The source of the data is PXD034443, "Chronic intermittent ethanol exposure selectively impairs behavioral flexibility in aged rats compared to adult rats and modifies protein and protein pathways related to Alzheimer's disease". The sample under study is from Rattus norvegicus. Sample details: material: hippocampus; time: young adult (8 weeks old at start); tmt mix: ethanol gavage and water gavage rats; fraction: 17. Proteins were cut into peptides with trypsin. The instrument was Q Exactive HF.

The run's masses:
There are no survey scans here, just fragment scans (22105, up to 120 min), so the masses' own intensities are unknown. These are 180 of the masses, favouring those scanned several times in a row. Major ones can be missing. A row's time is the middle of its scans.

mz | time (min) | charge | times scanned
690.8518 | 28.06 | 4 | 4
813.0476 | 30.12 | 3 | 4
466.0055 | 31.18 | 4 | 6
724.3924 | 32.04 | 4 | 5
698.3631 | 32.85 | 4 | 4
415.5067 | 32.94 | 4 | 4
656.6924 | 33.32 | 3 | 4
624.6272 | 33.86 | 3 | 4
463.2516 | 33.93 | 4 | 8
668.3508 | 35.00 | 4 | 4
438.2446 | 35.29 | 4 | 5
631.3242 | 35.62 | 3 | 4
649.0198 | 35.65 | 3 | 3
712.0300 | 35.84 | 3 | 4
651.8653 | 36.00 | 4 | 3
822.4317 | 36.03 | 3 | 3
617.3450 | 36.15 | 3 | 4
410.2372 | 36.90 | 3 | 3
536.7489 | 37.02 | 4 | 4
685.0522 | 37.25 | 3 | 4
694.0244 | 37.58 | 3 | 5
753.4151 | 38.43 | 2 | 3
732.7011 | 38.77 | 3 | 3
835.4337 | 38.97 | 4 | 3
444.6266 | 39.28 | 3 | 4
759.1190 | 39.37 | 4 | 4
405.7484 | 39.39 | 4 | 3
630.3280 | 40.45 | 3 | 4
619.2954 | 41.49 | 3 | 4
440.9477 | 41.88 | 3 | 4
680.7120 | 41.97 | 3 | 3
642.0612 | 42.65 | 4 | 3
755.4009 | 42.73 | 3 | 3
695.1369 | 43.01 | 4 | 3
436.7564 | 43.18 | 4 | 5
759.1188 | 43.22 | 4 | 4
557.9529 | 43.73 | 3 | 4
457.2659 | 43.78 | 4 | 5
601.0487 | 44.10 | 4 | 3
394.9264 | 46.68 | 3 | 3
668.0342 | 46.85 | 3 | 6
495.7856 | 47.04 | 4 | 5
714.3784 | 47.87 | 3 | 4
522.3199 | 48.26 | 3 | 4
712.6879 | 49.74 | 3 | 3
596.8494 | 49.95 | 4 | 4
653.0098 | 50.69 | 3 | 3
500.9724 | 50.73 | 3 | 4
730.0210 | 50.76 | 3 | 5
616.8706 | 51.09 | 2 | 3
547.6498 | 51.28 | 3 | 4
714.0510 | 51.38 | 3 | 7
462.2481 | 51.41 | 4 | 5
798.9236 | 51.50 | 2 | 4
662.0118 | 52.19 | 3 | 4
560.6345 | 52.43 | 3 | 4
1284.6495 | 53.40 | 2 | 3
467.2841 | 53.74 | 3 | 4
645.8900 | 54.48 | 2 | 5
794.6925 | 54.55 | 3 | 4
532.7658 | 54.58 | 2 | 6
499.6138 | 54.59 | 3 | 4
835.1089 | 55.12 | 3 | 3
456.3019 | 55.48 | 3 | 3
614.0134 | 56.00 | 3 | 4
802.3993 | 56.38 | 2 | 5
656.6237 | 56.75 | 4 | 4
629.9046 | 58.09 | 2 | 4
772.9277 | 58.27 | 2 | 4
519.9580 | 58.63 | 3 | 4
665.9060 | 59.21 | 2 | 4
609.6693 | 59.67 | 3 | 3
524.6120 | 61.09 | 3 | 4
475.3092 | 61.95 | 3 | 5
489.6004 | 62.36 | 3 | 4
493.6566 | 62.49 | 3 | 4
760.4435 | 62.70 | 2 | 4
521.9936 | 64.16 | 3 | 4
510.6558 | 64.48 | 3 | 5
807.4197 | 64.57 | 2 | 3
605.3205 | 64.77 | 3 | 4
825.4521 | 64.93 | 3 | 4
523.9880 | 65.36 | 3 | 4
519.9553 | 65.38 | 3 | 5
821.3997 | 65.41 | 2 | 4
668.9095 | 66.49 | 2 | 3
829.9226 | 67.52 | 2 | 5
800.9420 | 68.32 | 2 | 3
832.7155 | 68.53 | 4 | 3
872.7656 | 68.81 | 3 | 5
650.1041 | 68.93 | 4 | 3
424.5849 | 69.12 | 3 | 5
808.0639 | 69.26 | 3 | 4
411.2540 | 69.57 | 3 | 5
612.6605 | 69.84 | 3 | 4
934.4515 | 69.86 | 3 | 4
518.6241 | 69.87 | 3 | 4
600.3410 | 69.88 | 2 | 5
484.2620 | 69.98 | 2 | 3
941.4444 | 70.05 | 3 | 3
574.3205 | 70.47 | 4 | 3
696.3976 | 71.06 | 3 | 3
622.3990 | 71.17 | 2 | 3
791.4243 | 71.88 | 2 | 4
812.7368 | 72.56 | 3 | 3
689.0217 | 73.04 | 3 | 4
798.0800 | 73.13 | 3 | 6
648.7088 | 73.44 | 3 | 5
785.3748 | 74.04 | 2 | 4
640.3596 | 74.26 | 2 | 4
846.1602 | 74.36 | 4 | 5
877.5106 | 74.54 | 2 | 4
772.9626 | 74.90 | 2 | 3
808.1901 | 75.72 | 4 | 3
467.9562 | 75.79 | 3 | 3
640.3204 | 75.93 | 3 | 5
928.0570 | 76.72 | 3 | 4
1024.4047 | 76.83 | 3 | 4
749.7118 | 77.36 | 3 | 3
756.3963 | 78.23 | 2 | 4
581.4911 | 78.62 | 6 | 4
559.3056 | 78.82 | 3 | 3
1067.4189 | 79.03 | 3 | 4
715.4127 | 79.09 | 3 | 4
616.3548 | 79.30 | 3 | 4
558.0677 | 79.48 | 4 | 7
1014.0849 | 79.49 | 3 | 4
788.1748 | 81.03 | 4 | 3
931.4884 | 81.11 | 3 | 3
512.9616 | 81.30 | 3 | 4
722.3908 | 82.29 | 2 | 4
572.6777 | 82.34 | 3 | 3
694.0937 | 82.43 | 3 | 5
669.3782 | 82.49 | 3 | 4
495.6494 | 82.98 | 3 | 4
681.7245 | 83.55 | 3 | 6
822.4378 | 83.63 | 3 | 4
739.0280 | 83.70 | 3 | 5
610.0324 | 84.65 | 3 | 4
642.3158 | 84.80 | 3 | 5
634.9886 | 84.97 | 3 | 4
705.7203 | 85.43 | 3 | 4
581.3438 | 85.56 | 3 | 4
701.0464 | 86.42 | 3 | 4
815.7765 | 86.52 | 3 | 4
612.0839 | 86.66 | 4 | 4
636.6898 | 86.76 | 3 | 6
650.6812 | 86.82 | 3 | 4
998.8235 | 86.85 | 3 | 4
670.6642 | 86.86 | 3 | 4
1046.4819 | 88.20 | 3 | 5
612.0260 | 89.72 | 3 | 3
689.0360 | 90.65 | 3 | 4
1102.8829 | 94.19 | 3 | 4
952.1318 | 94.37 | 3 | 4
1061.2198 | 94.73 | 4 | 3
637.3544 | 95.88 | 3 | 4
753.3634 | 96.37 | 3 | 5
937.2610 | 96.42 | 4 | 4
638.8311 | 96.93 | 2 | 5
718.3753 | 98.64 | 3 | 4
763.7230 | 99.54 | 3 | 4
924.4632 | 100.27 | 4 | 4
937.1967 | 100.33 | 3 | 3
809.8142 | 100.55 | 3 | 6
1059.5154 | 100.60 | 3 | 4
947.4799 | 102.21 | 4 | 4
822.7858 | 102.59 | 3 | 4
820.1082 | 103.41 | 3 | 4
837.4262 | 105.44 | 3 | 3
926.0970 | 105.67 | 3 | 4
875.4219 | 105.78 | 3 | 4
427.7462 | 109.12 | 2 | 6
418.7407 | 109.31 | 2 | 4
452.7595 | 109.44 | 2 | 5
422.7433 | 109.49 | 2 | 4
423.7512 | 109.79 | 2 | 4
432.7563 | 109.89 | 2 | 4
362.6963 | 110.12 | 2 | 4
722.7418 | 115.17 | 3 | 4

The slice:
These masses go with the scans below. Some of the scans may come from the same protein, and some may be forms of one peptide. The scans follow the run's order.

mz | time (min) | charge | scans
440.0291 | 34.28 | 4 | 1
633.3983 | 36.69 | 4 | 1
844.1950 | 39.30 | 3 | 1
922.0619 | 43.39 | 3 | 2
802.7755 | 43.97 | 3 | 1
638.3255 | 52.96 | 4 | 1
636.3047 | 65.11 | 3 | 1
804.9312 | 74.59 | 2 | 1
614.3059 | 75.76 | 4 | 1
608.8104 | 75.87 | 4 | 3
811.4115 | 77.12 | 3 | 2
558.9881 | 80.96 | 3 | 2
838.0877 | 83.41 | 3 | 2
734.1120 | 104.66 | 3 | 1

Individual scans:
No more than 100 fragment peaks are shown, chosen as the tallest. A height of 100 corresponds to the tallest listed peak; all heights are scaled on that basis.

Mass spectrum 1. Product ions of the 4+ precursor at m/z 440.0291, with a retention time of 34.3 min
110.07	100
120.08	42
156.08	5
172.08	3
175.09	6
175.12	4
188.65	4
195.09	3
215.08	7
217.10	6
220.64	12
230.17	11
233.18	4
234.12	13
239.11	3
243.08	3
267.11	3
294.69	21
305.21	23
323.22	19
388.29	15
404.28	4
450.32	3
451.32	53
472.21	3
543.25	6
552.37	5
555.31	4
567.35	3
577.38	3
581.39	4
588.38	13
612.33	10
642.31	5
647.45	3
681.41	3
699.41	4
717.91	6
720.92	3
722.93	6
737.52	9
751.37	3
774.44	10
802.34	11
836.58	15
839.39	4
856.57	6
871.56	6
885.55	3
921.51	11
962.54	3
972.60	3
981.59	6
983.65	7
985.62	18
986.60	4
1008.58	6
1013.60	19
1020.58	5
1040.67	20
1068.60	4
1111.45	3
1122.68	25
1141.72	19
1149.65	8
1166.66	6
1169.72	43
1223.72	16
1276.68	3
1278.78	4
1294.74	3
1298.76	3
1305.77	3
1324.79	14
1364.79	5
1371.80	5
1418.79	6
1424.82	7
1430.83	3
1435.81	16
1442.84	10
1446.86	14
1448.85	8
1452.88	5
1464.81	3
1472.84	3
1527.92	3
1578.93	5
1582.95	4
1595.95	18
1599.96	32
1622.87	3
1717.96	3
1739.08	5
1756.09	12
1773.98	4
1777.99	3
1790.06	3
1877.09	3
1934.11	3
Best candidate: [+304.2071]-K[+304.2071]VFGEHK[+304.2071]
Certainty: 99%
Lower-ranked matches: none
Peak annotations: H immonium at 110.07 | y1 at 451.32 | b5 at 1169.72 | F immonium at 120.08 | whole tag at 305.21 | y2(2+) at 294.69 | b4 at 1040.67 | a5 at 1141.72 | b2 at 836.58 | y2 at 588.38 | y5 at 921.51 | y4 at 774.44 | b1 at 737.52 | b3 at 983.65 | y6 at 1020.58 | y3-18 at 699.41

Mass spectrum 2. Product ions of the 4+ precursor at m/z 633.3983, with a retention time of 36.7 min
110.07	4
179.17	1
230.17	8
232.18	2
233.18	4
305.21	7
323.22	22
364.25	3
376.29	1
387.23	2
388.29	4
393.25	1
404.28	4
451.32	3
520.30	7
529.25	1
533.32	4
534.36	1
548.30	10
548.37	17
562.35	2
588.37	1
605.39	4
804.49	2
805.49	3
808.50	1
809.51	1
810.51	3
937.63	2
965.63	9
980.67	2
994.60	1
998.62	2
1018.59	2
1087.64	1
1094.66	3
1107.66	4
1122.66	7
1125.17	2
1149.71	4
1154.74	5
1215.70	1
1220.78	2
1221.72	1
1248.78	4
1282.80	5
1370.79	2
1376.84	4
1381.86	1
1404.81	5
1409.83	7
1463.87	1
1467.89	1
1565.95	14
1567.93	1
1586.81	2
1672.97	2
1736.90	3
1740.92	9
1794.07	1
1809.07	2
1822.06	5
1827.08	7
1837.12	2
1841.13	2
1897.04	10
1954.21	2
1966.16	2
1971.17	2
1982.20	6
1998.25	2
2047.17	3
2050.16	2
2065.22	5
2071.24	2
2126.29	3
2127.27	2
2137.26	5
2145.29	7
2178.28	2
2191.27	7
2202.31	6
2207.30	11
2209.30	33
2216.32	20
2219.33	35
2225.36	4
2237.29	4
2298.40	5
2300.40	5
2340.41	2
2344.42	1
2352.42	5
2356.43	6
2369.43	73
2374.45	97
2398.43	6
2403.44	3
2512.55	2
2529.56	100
Best candidate: [+304.2071]-VEK[+304.2071]PSVQSSK[+304.2071]PK[+304.2071]
Certainty: 90%
Lower-ranked matches: none
Peak annotations: y2 at 548.37 | y9 at 1565.95 | b3 at 965.63 | whole tag at 305.21 | y5 at 1154.74 | y6 at 1282.80 | b2 at 533.32 | b7 at 1376.84 | b6 at 1248.78 | b1 at 404.28 | b5 at 1149.71 | y1 at 451.32 | y10 at 1998.25 | a3 at 937.63 | y3 at 980.67 | a6 at 1220.78 | b8 at 1463.87 | y7 at 1381.86 | a1 at 376.29 | y4(2+) at 534.36

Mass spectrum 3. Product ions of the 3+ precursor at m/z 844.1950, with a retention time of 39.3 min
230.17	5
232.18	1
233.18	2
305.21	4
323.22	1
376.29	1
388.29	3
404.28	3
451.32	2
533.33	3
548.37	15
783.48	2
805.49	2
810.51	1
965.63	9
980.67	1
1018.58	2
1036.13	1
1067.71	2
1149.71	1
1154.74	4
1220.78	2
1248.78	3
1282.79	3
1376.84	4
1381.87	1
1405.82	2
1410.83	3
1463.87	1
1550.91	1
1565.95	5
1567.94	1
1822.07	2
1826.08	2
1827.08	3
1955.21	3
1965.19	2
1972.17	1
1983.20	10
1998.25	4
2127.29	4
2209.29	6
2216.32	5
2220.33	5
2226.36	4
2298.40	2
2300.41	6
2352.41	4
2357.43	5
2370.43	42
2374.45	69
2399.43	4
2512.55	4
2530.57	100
Same neutral mass as scan 2, at another charge, but 3 min later. Recurring here: that scan's y1, y2, y3, y5, y6, y7, y9 and y10.
Best candidate: [+304.2071]-VEK[+304.2071]PSVQSSK[+304.2071]PK[+304.2071]
Certainty: 99%
Lower-ranked matches: none
Peak annotations: prec at 2530.57 | y2 at 548.37 | b10 at 1983.20 | b3 at 965.63 | y9 at 1565.95 | y5 at 1154.74 | whole tag at 305.21 | b7 at 1376.84 | y10 at 1998.25 | y11 at 2127.29 | b1 at 404.28 | y6 at 1282.79 | b6 at 1248.78 | a10 at 1955.21 | b2 at 533.33 | y4 at 1067.71 | y9(2+) at 783.48 | b10-18 at 1965.19 | a6 at 1220.78 | y1 at 451.32 | b8 at 1463.87 | b9 at 1550.91 | y3 at 980.67 | b5 at 1149.71 | a1 at 376.29 | y7 at 1381.87

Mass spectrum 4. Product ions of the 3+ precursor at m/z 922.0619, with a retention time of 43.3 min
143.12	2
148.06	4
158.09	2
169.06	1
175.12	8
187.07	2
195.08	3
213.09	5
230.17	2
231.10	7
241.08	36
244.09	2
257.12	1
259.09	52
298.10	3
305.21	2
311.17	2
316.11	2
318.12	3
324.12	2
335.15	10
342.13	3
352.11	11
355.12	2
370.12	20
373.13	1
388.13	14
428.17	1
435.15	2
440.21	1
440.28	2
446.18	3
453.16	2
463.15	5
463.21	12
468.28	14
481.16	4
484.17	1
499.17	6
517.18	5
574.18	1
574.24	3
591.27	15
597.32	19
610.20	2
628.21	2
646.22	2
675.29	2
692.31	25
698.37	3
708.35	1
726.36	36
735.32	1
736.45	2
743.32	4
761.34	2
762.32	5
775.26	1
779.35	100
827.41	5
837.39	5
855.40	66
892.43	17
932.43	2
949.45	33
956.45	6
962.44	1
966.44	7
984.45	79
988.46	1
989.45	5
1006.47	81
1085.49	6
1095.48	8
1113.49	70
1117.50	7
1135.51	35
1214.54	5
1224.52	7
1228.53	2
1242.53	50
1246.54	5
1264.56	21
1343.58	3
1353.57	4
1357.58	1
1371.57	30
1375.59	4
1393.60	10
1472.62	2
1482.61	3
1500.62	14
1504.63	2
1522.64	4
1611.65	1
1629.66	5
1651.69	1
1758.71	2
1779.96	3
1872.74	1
Best candidate: [+304.2071]-YEEEEEEEEEEGGISTQQC[+57.0215]R
Certainty: 99%
Lower-ranked matches: none
Peak annotations: y6 at 779.35 | y9 at 1006.47 | b5 at 984.45 | b6 at 1113.49 | b4 at 855.40 | EE internal at 259.09 | b7 at 1242.53 | b3 at 726.36 | EE-18 internal at 241.08 | y10 at 1135.51 | y8 at 949.45 | b8 at 1371.57 | y5 at 692.31 | y11 at 1264.56 | EEE-18 internal at 370.12 | b2 at 597.32 | y7 at 892.43 | y4 at 591.27 | b1 at 468.28 | b9 at 1500.62 | EEE internal at 388.13 | y3 at 463.21 | y12 at 1393.60 | y2 at 335.15 | b6-18 at 1095.48 | y1 at 175.12 | b5-18 at 966.44 | EE-28 internal at 231.10 | y10-18 at 1117.50 | b7-18 at 1224.52 | a6 at 1085.49 | a5 at 956.45 | y11-18 at 1246.54 | y6-17 at 762.32 | y9-17 at 989.45 | a7 at 1214.54 | a4 at 827.41 | b4-18 at 837.39 | b10 at 1629.66 | EEEE internal at 517.18 | b8-18 at 1353.57 | y13 at 1522.64 | y12-18 at 1375.59 | b9-18 at 1482.61 | EEG-18 internal at 298.10 | y2-17 at 318.12 | a8 at 1343.58 | y3-17 at 446.18 | y4-17 at 574.24 | a3 at 698.37 | y5-17 at 675.29 | y8-17 at 932.43 | y13-18 at 1504.63 | EGG internal at 244.09 | EG internal at 187.07 | whole tag at 305.21 | EEG internal at 316.11 | a1 at 440.28 | y1-17 at 158.09 | a9 at 1472.62 | b11 at 1758.71 | y6-18 at 761.34 | b13 at 1872.74 | EEGG internal at 373.13 | y14 at 1651.69 | b10-18 at 1611.65 | QQ internal at 257.12 | EG-18 internal at 169.06 | y9-18 at 988.46 | b3-18 at 708.35

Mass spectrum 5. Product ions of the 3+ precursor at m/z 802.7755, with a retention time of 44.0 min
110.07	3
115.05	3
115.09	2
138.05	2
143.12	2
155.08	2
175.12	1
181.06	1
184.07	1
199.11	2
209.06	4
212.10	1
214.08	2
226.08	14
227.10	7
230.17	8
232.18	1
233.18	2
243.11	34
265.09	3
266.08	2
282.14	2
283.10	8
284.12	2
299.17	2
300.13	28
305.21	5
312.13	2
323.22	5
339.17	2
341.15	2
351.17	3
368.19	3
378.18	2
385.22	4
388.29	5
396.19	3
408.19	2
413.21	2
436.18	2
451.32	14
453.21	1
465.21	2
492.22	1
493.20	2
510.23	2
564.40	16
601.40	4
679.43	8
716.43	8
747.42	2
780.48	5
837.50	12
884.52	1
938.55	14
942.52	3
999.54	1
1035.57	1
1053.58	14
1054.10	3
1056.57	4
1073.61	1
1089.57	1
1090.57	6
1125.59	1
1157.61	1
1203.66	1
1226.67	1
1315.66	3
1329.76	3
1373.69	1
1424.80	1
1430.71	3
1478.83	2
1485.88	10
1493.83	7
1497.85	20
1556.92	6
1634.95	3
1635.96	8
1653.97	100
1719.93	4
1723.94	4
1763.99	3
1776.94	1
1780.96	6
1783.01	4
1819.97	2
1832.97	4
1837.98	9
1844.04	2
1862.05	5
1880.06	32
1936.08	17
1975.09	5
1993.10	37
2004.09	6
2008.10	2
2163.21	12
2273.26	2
Best candidate: NQGLGGPEPAK[+304.2071]DTGTDLK[+304.2071]
Certainty: 99%
Lower-ranked matches: none
Peak annotations: y10 at 1653.97 | b2 at 243.11 | y12 at 1880.06 | b3 at 300.13 | y2 at 564.40 | y1 at 451.32 | b2-17 at 226.08 | y7 at 1053.58 | y6 at 938.55 | y5 at 837.50 | y8 at 1485.88 | y10-18 at 1635.96 | b3-17 at 283.10 | y3 at 679.43 | PAK[+304.2071]D internal at 716.43 | PE internal at 227.10 | y9 at 1556.92 | y12-18 at 1862.05 | whole tag at 305.21 | y4 at 780.48 | y11 at 1783.01 | PAK[+304.2071] internal at 601.40 | a4 at 385.22 | GG internal at 115.05 | PEPAK[+304.2071]D internal at 942.52 | y15(2+) at 1054.10 | b4-17 at 396.19 | GGPE internal at 341.15 | b4 at 413.21 | b6-17 at 510.23 | GPE internal at 284.12 | GP internal at 155.08 | PE-28 internal at 199.11 | QGL internal at 299.17 | y16-18(2+) at 1073.61 | prec(2+) at 1203.66 | b5-17 at 453.21 | y7-18 at 1035.57 | GGP internal at 212.10

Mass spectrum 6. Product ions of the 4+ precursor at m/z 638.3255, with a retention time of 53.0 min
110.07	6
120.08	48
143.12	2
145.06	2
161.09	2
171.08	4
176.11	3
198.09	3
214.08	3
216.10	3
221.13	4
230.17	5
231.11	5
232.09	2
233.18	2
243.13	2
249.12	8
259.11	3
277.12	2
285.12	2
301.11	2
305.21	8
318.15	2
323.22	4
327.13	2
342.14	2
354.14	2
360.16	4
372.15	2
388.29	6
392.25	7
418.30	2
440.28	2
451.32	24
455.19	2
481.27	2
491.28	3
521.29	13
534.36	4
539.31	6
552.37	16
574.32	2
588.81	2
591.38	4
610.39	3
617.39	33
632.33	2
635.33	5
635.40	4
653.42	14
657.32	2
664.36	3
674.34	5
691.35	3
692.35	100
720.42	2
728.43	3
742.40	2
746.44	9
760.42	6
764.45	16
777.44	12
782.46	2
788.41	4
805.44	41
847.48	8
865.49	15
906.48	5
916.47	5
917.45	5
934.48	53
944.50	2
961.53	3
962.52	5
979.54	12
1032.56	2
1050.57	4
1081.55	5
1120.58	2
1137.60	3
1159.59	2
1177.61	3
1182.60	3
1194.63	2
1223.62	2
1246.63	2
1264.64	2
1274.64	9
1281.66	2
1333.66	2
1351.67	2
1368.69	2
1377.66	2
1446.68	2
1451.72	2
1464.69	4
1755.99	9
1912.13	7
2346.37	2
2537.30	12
Best candidate: [+304.2071]-SENGLEFTSSGSANTE[-18.0106]TTK[+304.2071]
Certainty: 45%
Lower-ranked matches: [+304.2071]-SENGLEFTSSGSANTET[-18.0106]TK[+304.2071], probability 20%; [+304.2071]-SENGLEFTSSGSANT[-18.0106]ETTK[+304.2071], probability 20%
The site of the modification is ambiguous.
Peak annotations, assuming the first: b4 at 692.35 | b6 at 934.48 | F immonium at 120.08 | b5 at 805.44 | y1 at 451.32 | y4 at 764.45 | y2 at 552.37 | y5 at 865.49 | y3 at 653.42 | b2 at 521.29 | a5 at 777.44 | y6 at 979.54 | y4-18 at 746.44 | y5-18 at 847.48 | whole tag at 305.21 | FT internal at 249.12 | b1 at 392.25 | b4-18 at 674.34 | FT-18 internal at 231.11 | b6-18 at 916.47 | y6-17 at 962.52 | b7 at 1081.55 | b6-17 at 917.45 | a6 at 906.48 | b3 at 635.33 | b5-17 at 788.41 | y3-18 at 635.40 | y7 at 1050.57 | y2-18 at 534.36 | FT-28 internal at 221.13 | y6-18 at 961.53 | a4 at 664.36 | NT internal at 216.10 | SSG-18 internal at 214.08 | b8 at 1182.60 | NT-18 internal at 198.09 | EF-18 internal at 259.11 | y9-17 at 1177.61 | y8 at 1137.60 | y9 at 1194.63 | y10 at 1281.66 | y7-18 at 1032.56 | SSG internal at 232.09 | SG internal at 145.06 | y6-18(2+) at 481.27 | LE internal at 243.13 | y10-17 at 1264.64 | y11-17 at 1351.67 | ENG internal at 301.11 | y8-17 at 1120.58 | EF internal at 277.12 | y10-18(2+) at 632.33 | NTE[-18.0106] internal at 327.13 | y12-18 at 1451.72 | y9-18(2+) at 588.81 | y11 at 1368.69

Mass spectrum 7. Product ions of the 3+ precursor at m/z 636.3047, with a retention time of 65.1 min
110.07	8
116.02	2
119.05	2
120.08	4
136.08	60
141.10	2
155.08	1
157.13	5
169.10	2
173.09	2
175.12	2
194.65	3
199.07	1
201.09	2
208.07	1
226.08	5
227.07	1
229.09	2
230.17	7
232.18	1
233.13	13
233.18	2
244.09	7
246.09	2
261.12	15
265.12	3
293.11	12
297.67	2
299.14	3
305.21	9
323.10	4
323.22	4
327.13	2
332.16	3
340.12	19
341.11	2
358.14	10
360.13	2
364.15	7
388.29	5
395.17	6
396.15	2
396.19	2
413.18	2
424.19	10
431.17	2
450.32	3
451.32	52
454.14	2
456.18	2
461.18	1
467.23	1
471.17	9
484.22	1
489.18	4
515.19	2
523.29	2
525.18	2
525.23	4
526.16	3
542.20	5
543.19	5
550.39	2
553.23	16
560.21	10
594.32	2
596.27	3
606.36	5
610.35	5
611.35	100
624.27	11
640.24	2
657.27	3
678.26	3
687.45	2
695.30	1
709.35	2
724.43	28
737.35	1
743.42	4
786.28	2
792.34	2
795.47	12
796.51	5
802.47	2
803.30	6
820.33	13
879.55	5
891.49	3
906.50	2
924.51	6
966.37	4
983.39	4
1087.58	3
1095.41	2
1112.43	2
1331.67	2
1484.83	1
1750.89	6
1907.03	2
Best candidate: ENNMAPYYEALC[+57.0215]K[+304.2071]
Certainty: 99%
Lower-ranked matches: none
Peak annotations: y2 at 611.35 | Y immonium at 136.08 | y1 at 451.32 | y3 at 724.43 | b3-18 at 340.12 | PYYE internal at 553.23 | PY internal at 261.12 | b7 at 820.33 | PY-28 internal at 233.13 | y4 at 795.47 | YE internal at 293.11 | PYYEA internal at 624.27 | b5 at 560.21 | b3 at 358.14 | PYY internal at 424.19 | whole tag at 305.21 | b4-18 at 471.17 | YEA internal at 364.15 | b2 at 244.09 | b7-17 at 803.30 | y5 at 924.51 | b5-18 at 542.20 | b5-17 at 543.19 | b2-18 at 226.08 | b4 at 489.18 | b8-17 at 966.37 | b8 at 983.39 | y6 at 1087.58 | YY-28 internal at 299.14 | YE-28 internal at 265.12 | b6 at 657.27 | APY internal at 332.16 | b3-17 at 341.11 | NNM internal at 360.13 | YY internal at 327.13 | y2-17(2+) at 297.67 | EA internal at 201.09 | AP internal at 169.10 | NM internal at 246.09 | b9 at 1112.43 | EA-28 internal at 173.09 | NN internal at 229.09 | YYE internal at 456.18 | y2-17 at 594.32 | b6-17 at 640.24 | b9-17 at 1095.41 | y5-18 at 906.50 | NNMA internal at 431.17 | a7 at 792.34 | AP-28 internal at 141.10 | PYYEAL internal at 737.35 | a4 at 461.18 | b2-17 at 227.07

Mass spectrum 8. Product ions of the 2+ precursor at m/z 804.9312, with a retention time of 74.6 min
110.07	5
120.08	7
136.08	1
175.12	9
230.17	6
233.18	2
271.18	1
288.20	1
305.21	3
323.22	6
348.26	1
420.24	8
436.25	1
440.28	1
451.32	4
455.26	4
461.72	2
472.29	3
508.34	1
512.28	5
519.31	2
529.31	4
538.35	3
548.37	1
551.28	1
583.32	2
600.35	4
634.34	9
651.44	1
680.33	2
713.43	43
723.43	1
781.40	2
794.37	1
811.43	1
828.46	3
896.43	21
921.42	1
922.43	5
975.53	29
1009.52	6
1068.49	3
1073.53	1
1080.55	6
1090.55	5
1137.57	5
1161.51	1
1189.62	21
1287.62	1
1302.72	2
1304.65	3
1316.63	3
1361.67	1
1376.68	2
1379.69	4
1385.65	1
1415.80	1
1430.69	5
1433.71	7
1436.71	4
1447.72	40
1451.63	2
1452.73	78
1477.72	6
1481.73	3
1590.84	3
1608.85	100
Best candidate: [+304.2071]-DVDFDIAGPSIR
Certainty: 99%
Lower-ranked matches: none
Peak annotations: prec at 1608.85 | y7 at 713.43 | y9 at 975.53 | b5 at 896.43 | y11 at 1189.62 | b3 at 634.34 | y1 at 175.12 | b1 at 420.24 | F immonium at 120.08 | b6 at 1009.52 | b7 at 1080.55 | y5-17 at 512.28 | y10 at 1090.55 | b8 at 1137.57 | y6 at 600.35 | y5 at 529.31 | y4-17 at 455.26 | y8 at 828.46 | whole tag at 305.21 | y4 at 472.29 | b2 at 519.31 | b4 at 781.40 | y6-17 at 583.32 | y2-17 at 271.18 | y8-17 at 811.43 | y10-17 at 1073.53 | y2 at 288.20

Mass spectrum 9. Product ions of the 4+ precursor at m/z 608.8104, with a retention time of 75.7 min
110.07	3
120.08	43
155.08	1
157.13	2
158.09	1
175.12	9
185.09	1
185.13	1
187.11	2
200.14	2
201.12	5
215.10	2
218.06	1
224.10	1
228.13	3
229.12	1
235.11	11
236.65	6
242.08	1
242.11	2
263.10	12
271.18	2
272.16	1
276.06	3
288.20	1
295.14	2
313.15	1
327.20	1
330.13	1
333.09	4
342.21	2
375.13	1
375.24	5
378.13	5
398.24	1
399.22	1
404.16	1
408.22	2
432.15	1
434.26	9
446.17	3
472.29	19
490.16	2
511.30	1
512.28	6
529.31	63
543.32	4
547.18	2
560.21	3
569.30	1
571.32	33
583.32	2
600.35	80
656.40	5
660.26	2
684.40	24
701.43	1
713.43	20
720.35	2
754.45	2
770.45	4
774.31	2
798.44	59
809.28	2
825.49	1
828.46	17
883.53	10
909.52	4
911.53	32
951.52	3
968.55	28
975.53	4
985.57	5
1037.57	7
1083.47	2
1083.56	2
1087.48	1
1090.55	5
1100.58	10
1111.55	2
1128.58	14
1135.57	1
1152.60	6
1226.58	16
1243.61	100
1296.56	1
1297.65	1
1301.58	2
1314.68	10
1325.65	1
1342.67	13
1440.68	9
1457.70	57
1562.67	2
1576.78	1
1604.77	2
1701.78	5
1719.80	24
Relative to scan 8, this peptide measures about 823.36 Da heavier. Recurring here: scan 8's y2, y4, y5, y6, y7, y8, y9 and y10. Shifted by that mass: scan 8's b1 to 1243.61 (b8 here), b2 to 1342.67 (b9 here), b3 to 1457.70 (b10 here), b4 to 1604.77 (b11 here), b5 to 1719.80 (b12 here).
Best candidate: [+304.2071]-EHINLGC[+57.0215]DVDFDIAGPSIR
Certainty: 99%
Lower-ranked matches: none
Peak annotations: b8 at 1243.61 | y6 at 600.35 | y5 at 529.31 | b4 at 798.44 | b10 at 1457.70 | F immonium at 120.08 | b2 at 571.32 | b5 at 911.53 | b6 at 968.55 | b3 at 684.40 | b12 at 1719.80 | y7 at 713.43 | y4 at 472.29 | y8 at 828.46 | b8-17 at 1226.58 | b7 at 1128.58 | b9 at 1342.67 | DF internal at 263.10 | DF-28 internal at 235.11 | a5 at 883.53 | a7 at 1100.58 | a9 at 1314.68 | y1 at 175.12 | b10-17 at 1440.68 | b1 at 434.26 | y5-17 at 512.28 | y4(2+) at 236.65 | b12-18 at 1701.78 | SI internal at 201.12 | DFD internal at 378.13 | a3 at 656.40 | y3 at 375.24 | y10 at 1090.55 | y9 at 975.53 | GC[+57.0215]D internal at 333.09 | a4 at 770.45 | a2 at 543.32 | H immonium at 110.07 | C[+57.0215]D internal at 276.06 | LGC[+57.0215]D internal at 446.17 | y4-17(2+) at 228.13 | b6-17 at 951.52 | y6-17 at 583.32 | DV-28 internal at 187.11 | DV internal at 215.10 | C[+57.0215]DVD internal at 490.16 | b10-18(2+) at 720.35 | b7-17 at 1111.55 | GPS internal at 242.11 | y2-17 at 271.18 | b11 at 1604.77 | IA-28 internal at 157.13 | b9-17 at 1325.65 | GP internal at 155.08 | GC[+57.0215]DV internal at 432.15 | y2 at 288.20 | C[+57.0215]DV internal at 375.13 | PS internal at 185.09 | y1-17 at 158.09 | DI internal at 229.12 | INLG internal at 398.24 | GC[+57.0215] internal at 218.06 | IA internal at 185.13 | a11 at 1576.78 | DVD internal at 330.13 | y5-18 at 511.30 | GPS-18 internal at 224.10 | AGPS internal at 313.15

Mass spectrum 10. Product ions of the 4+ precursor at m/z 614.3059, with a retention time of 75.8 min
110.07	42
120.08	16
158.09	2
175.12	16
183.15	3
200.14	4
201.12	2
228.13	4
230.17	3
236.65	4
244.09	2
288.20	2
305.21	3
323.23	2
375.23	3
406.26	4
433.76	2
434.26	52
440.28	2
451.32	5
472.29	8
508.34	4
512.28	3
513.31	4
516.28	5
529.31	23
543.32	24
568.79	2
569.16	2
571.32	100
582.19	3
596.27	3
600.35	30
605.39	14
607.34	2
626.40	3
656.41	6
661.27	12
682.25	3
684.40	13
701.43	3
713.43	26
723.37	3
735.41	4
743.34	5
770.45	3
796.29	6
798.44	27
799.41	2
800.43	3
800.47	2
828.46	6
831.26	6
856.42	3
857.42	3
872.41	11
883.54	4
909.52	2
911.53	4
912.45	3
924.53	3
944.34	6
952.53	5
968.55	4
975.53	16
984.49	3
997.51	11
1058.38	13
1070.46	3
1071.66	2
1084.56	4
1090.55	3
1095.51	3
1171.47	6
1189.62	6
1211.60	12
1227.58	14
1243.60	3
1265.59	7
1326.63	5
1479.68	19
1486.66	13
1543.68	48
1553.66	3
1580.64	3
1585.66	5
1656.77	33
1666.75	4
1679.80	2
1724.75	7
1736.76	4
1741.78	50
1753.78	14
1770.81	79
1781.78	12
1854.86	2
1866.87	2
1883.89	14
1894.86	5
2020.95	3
Relative to scan 9, the neutral mass is about 21.98 Da heavier. The peaks in common include scan 9's y4, y4(2+), y5, y6, y7, y8, y9 and y10. Moved by the same mass: scan 9's b8 to 1265.59, b10 to 1479.68, b12 to 1741.78.
Best candidate: [+304.2071]-EHINLGC[+57.0215]DVDFDIAGPSIR, carrying a sodium ion in place of a proton (+21.982 Da) at an undetermined site
Certainty: 90%
Lower-ranked matches: none
Peak annotations: b2 at 571.32 | y16 at 1770.81 | b1 at 434.26 | b12 at 1741.78 | y14 at 1543.68 | H immonium at 110.07 | y15 at 1656.77 | y6 at 600.35 | b4 at 798.44 | y7 at 713.43 | a2 at 543.32 | y5 at 529.31 | b10 at 1479.68 | y1 at 175.12 | y9 at 975.53 | F immonium at 120.08 | y16-17 at 1753.78 | y17 at 1883.89 | b3 at 684.40 | y13 at 1486.66 | y4 at 472.29 | b8 at 1265.59 | b12-17 at 1724.75 | y8 at 828.46 | y11 at 1189.62 | a3 at 656.41 | y12 at 1326.63 | b5 at 911.53 | a1 at 406.26 | y4(2+) at 236.65 | b6 at 968.55 | y4-17(2+) at 228.13 | a5 at 883.54 | y10 at 1090.55 | y18 at 2020.95 | whole tag at 305.21 | a4 at 770.45 | y5-17 at 512.28 | y3 at 375.23 | SI internal at 201.12 | y17-17 at 1866.87 | y1-17 at 158.09 | b13 at 1854.86 | y2 at 288.20

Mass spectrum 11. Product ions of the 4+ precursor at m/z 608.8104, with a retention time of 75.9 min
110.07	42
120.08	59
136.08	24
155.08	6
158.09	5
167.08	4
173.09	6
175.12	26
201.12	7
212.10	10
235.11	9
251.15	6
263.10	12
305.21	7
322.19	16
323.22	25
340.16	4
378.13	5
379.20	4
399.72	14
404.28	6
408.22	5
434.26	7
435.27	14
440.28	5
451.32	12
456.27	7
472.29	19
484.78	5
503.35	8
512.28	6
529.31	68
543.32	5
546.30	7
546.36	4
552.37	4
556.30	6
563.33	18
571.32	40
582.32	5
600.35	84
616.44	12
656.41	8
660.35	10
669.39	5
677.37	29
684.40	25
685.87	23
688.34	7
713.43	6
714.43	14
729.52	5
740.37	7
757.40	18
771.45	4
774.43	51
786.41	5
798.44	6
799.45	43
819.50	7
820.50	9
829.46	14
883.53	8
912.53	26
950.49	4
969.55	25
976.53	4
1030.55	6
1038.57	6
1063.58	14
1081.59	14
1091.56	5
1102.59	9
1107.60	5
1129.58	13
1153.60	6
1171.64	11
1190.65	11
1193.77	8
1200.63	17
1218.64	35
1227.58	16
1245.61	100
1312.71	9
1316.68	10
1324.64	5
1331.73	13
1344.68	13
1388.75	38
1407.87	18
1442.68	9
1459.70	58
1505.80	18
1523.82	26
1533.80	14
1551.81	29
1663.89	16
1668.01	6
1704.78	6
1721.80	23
Same precursor as scan 9 and at about the same time. Shared peaks include scan 9's b2, b3, b4, y1, y4, y5, y6 and y7.
Best candidate: [+304.2071]-EHINLGC[+57.0215]DVDFDIAGPSIR
Certainty: 99%
Lower-ranked matches: none
Peak annotations: y6 at 600.35 | y5 at 529.31 | F immonium at 120.08 | H immonium at 110.07 | b2 at 571.32 | y1 at 175.12 | b3 at 684.40 | y4 at 472.29 | b4(2+) at 399.72 | a3 at 656.41 | b1 at 434.26 | b5(2+) at 456.27 | whole tag at 305.21 | y7 at 713.43 | b4 at 798.44 | y5-17 at 512.28 | a2 at 543.32 | DFD internal at 378.13 | b6(2+) at 484.78 | y1-17 at 158.09

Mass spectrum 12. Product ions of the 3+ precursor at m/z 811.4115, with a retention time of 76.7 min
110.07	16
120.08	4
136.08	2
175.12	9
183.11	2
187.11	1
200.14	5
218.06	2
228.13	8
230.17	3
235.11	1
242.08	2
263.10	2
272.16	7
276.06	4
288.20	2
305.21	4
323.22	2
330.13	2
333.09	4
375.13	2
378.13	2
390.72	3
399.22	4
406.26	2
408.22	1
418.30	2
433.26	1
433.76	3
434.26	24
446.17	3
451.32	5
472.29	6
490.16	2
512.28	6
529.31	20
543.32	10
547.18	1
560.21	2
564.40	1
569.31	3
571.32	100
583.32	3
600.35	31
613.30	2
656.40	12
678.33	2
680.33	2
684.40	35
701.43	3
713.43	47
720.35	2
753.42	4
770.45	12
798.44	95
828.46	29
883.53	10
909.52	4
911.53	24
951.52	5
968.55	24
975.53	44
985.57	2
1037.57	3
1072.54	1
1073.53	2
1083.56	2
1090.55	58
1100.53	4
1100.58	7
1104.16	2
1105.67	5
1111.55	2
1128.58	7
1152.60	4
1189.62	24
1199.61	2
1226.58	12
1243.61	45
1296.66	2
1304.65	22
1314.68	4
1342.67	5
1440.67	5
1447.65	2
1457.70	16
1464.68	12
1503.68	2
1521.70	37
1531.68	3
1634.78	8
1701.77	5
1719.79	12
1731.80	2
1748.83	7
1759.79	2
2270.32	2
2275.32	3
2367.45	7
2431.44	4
The same neutral mass as scan 9, in a different charge state. The peaks in common include that scan's y2, y4, y5, y6, y7, y8, y9 and y10.
Best candidate: [+304.2071]-EHINLGC[+57.0215]DVDFDIAGPSIR
Certainty: 99%
Lower-ranked matches: none
Peak annotations: b2 at 571.32 | b4 at 798.44 | y10 at 1090.55 | y7 at 713.43 | b8 at 1243.61 | y9 at 975.53 | y14 at 1521.70 | b3 at 684.40 | y6 at 600.35 | y8 at 828.46 | b1 at 434.26 | y11 at 1189.62 | b5 at 911.53 | b6 at 968.55 | y12 at 1304.65 | y5 at 529.31 | H immonium at 110.07 | b10 at 1457.70 | b8-17 at 1226.58 | y13 at 1464.68 | b12 at 1719.79 | a3 at 656.40 | a4 at 770.45 | a2 at 543.32 | a5 at 883.53 | y1 at 175.12 | y15 at 1634.78 | y4-17(2+) at 228.13 | a7 at 1100.58 | y16 at 1748.83 | b7 at 1128.58 | y4 at 472.29 | y5-17 at 512.28 | b10-17 at 1440.67 | b9 at 1342.67 | b12-18 at 1701.77 | b6-17 at 951.52 | GC[+57.0215]D internal at 333.09 | a9 at 1314.68 | C[+57.0215]D internal at 276.06 | F immonium at 120.08 | whole tag at 305.21 | LGC[+57.0215]D internal at 446.17 | b4-18(2+) at 390.72 | y6-17 at 583.32 | y14-18 at 1503.68 | y10-17 at 1073.53 | DFD internal at 378.13 | y13-17 at 1447.65 | a1 at 406.26 | y16-17 at 1731.80 | C[+57.0215]DVD internal at 490.16 | y2 at 288.20 | DF internal at 263.10 | b10-18(2+) at 720.35 | GC[+57.0215] internal at 218.06 | b7-17 at 1111.55 | b8-18(2+) at 613.30 | C[+57.0215]DV internal at 375.13 | DF-28 internal at 235.11 | y10-18 at 1072.54

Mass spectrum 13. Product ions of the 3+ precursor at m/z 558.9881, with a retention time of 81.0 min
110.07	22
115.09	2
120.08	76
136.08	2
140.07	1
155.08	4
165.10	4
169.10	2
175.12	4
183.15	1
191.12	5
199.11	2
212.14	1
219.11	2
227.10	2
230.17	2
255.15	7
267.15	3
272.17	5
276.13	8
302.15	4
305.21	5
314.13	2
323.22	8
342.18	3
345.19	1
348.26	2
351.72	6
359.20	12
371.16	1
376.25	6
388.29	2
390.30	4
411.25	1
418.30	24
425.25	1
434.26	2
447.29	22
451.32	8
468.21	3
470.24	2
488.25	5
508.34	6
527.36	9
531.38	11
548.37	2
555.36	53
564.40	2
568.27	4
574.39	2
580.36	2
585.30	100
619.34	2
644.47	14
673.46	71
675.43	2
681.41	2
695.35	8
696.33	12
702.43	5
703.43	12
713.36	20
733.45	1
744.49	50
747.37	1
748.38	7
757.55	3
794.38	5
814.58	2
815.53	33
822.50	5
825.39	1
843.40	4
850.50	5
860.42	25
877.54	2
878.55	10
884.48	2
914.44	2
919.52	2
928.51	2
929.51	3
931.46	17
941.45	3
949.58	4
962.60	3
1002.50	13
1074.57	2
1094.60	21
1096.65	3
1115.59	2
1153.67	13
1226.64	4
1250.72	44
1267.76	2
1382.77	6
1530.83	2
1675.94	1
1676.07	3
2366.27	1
Best candidate: [+304.2071]-AALLAAFQPESPR
Certainty: 99%
Lower-ranked matches: none
Peak annotations: y5 at 585.30 | F immonium at 120.08 | b4 at 673.46 | b5 at 744.49 | b6 at 815.53 | y7 at 860.42 | b2 at 447.29 | y6 at 713.36 | y8 at 931.46 | y9 at 1002.50 | y6-17 at 696.33 | y3 at 359.20 | y6-18 at 695.35 | FQ internal at 276.13 | y2-17 at 255.15 | b1 at 376.25 | y4 at 488.25 | y2 at 272.17 | whole tag at 305.21 | AF-28 internal at 191.12 | y5-17 at 568.27 | y1 at 175.12 | y7-17 at 843.40 | b7 at 962.60 | y3-17 at 342.18 | AF internal at 219.11 | PES internal at 314.13 | y8-17 at 914.44 | PE internal at 227.10 | y4-18 at 470.24 | a1 at 348.26 | y10 at 1115.59 | PE-28 internal at 199.11

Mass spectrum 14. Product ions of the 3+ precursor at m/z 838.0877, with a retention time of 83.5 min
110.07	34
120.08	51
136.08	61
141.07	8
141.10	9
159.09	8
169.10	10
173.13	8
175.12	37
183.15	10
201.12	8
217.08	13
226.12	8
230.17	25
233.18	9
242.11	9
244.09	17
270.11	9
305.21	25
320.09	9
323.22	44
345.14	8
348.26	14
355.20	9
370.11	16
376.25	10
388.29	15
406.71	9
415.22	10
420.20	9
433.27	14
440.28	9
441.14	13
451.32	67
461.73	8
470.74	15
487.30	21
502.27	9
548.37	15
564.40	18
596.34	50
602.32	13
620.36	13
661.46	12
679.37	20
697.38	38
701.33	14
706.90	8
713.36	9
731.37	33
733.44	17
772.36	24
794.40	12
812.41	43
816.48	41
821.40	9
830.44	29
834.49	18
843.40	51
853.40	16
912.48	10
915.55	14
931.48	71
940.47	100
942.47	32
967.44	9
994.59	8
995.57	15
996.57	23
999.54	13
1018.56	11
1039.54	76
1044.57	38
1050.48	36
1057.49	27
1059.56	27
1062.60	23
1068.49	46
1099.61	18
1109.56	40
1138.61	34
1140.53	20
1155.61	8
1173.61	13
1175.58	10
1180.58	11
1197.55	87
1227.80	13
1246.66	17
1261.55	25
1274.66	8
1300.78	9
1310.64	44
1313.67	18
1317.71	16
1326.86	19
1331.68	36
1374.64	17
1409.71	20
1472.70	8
Best candidate: [+304.2071]-W[+31.9898]NTDNTLGTEITVEDQLAR
Certainty: 85%
Lower-ranked matches: none
Peak annotations: y8 at 931.48 | b6 at 1068.49 | y9 at 1044.57 | y1 at 175.12 | y12 at 1331.68 | b6-18 at 1050.48 | y6 at 731.37 | y7 at 830.44 | whole tag at 305.21 | y4 at 487.30 | y12-18 at 1313.67 | b4 at 853.40 | y5 at 602.32 | y10 at 1173.61 | b5 at 967.44 | y6-18 at 713.36 | y10-18 at 1155.61 | W immonium at 159.09 | y11 at 1274.66
Another precursor seems to contribute: [+304.2071]-AGYTDQVVIGM[+15.9949]DVAASEFYR, charge 3, m/z 838.08; its peaks: b2 at 433.27 | b3 at 596.34 | b4 at 697.38 | y5 at 701.33 | y6 at 772.36 | b5 at 812.41 | y7 at 843.40 | b6 at 940.47 | y8 at 942.47 | b7 at 1039.54 | y9 at 1057.49 | b8 at 1138.61 | y11 at 1261.55 | y12 at 1374.64

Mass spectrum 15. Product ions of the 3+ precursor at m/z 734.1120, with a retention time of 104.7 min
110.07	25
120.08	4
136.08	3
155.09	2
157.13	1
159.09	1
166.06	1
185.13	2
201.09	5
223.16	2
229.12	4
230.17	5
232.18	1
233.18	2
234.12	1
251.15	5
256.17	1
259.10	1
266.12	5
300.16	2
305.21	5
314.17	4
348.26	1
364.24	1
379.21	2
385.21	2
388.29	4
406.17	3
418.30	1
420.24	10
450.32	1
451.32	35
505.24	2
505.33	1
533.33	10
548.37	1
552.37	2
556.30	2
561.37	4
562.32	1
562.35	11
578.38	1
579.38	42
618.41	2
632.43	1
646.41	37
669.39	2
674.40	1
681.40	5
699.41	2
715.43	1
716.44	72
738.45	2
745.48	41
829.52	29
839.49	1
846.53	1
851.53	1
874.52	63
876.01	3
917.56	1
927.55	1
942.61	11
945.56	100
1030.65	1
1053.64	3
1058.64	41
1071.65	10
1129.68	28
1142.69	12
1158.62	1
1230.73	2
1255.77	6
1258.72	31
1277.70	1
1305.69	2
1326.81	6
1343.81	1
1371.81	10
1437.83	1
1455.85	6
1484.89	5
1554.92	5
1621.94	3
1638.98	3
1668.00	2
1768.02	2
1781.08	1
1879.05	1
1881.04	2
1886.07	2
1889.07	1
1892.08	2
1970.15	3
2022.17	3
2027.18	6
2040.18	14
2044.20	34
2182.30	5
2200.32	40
Best candidate: [+304.2071]-DLLVEALAEILHQK[+304.2071]
Certainty: 99%
Lower-ranked matches: none
Peak annotations: b6 at 945.56 | y3 at 716.44 | b5 at 874.52 | y2 at 579.38 | b4 at 745.48 | b7 at 1058.64 | prec at 2200.32 | b3 at 646.41 | y1 at 451.32 | b9 at 1258.72 | y4 at 829.52 | b8 at 1129.68 | H immonium at 110.07 | y7 at 1142.69 | y2-17 at 562.35 | y5 at 942.61 | b10 at 1371.81 | b2 at 533.33 | b1 at 420.24 | y6 at 1071.65 | y8 at 1255.77 | y9 at 1326.81 | y10 at 1455.85 | b11 at 1484.89 | y11 at 1554.92 | EA internal at 201.09 | LH internal at 251.15 | whole tag at 305.21 | HQ internal at 266.12 | EAL internal at 314.17 | VE internal at 229.12 | y2-18 at 561.37 | b12 at 1621.94 | y6-18 at 1053.64 | AL internal at 185.13 | y12 at 1668.00 | y3-17 at 699.41 | LH-28 internal at 223.16 | LHQ internal at 379.21 | EALA internal at 385.21 | a3 at 618.41 | a9 at 1230.73 | VEA internal at 300.16 | y10-18 at 1437.83 | a7 at 1030.65 | a5 at 846.53 | a10 at 1343.81 | a6 at 917.56 | AL-28 internal at 157.13 | ILH internal at 364.24 | a2 at 505.33 | y13 at 1781.08 | b6-18 at 927.55 | ALA internal at 256.17

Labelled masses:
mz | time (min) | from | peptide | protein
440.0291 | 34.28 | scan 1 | [+304.2071]-K[+304.2071]VFGEHK[+304.2071] | Mmut
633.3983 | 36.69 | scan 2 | [+304.2071]-VEK[+304.2071]PSVQSSK[+304.2071]PK[+304.2071] | Map6
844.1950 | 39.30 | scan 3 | [+304.2071]-VEK[+304.2071]PSVQSSK[+304.2071]PK[+304.2071] | Map6
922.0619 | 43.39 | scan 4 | [+304.2071]-YEEEEEEEEEEGGISTQQC[+57.0215]R | Prickle2
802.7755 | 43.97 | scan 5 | NQGLGGPEPAK[+304.2071]DTGTDLK[+304.2071] | Map6
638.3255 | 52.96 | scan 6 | [+304.2071]-SENGLEFTSSGSANTE[-18.0106]TTK[+304.2071] (site uncertain) | Vdac1
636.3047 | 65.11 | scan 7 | ENNMAPYYEALC[+57.0215]K[+304.2071] | Psmd6
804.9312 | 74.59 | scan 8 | [+304.2071]-DVDFDIAGPSIR | Vdac1
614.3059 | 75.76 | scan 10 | [+304.2071]-EHINLGC[+57.0215]DVDFDIAGPSIR with a sodium ion in place of a proton (+21.982 Da); the site is not settled | Vdac1
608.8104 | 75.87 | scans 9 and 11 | [+304.2071]-EHINLGC[+57.0215]DVDFDIAGPSIR | Vdac1
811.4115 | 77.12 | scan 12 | [+304.2071]-EHINLGC[+57.0215]DVDFDIAGPSIR | Vdac1
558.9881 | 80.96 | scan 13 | [+304.2071]-AALLAAFQPESPR | Dop1b
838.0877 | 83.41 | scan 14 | [+304.2071]-W[+31.9898]NTDNTLGTEITVEDQLAR | Vdac1
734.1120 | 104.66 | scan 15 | [+304.2071]-DLLVEALAEILHQK[+304.2071] | Dop1b

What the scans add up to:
- Scans 2, 3 and 5: 2 peptides of Microtubule-associated protein 6 (Map6, Q63560). These scans cover residues 549-560 and 813-830 of its 952 residues.
- Scans 6, 8, 9, 10, 11, 12 and 14: 4 peptides of Non-selective voltage-gated ion channel VDAC1 (Vdac1, Q9Z2L0). These scans cover residues 35-53, 75-93 and 121-139 of its 283 residues.
- Scans 13 and 15: 2 peptides of DOP1 leucine zipper like protein B (Dop1b, A0ABK0LFK5). These scans cover residues 334-347 and 1156-1168 of its 2306 residues.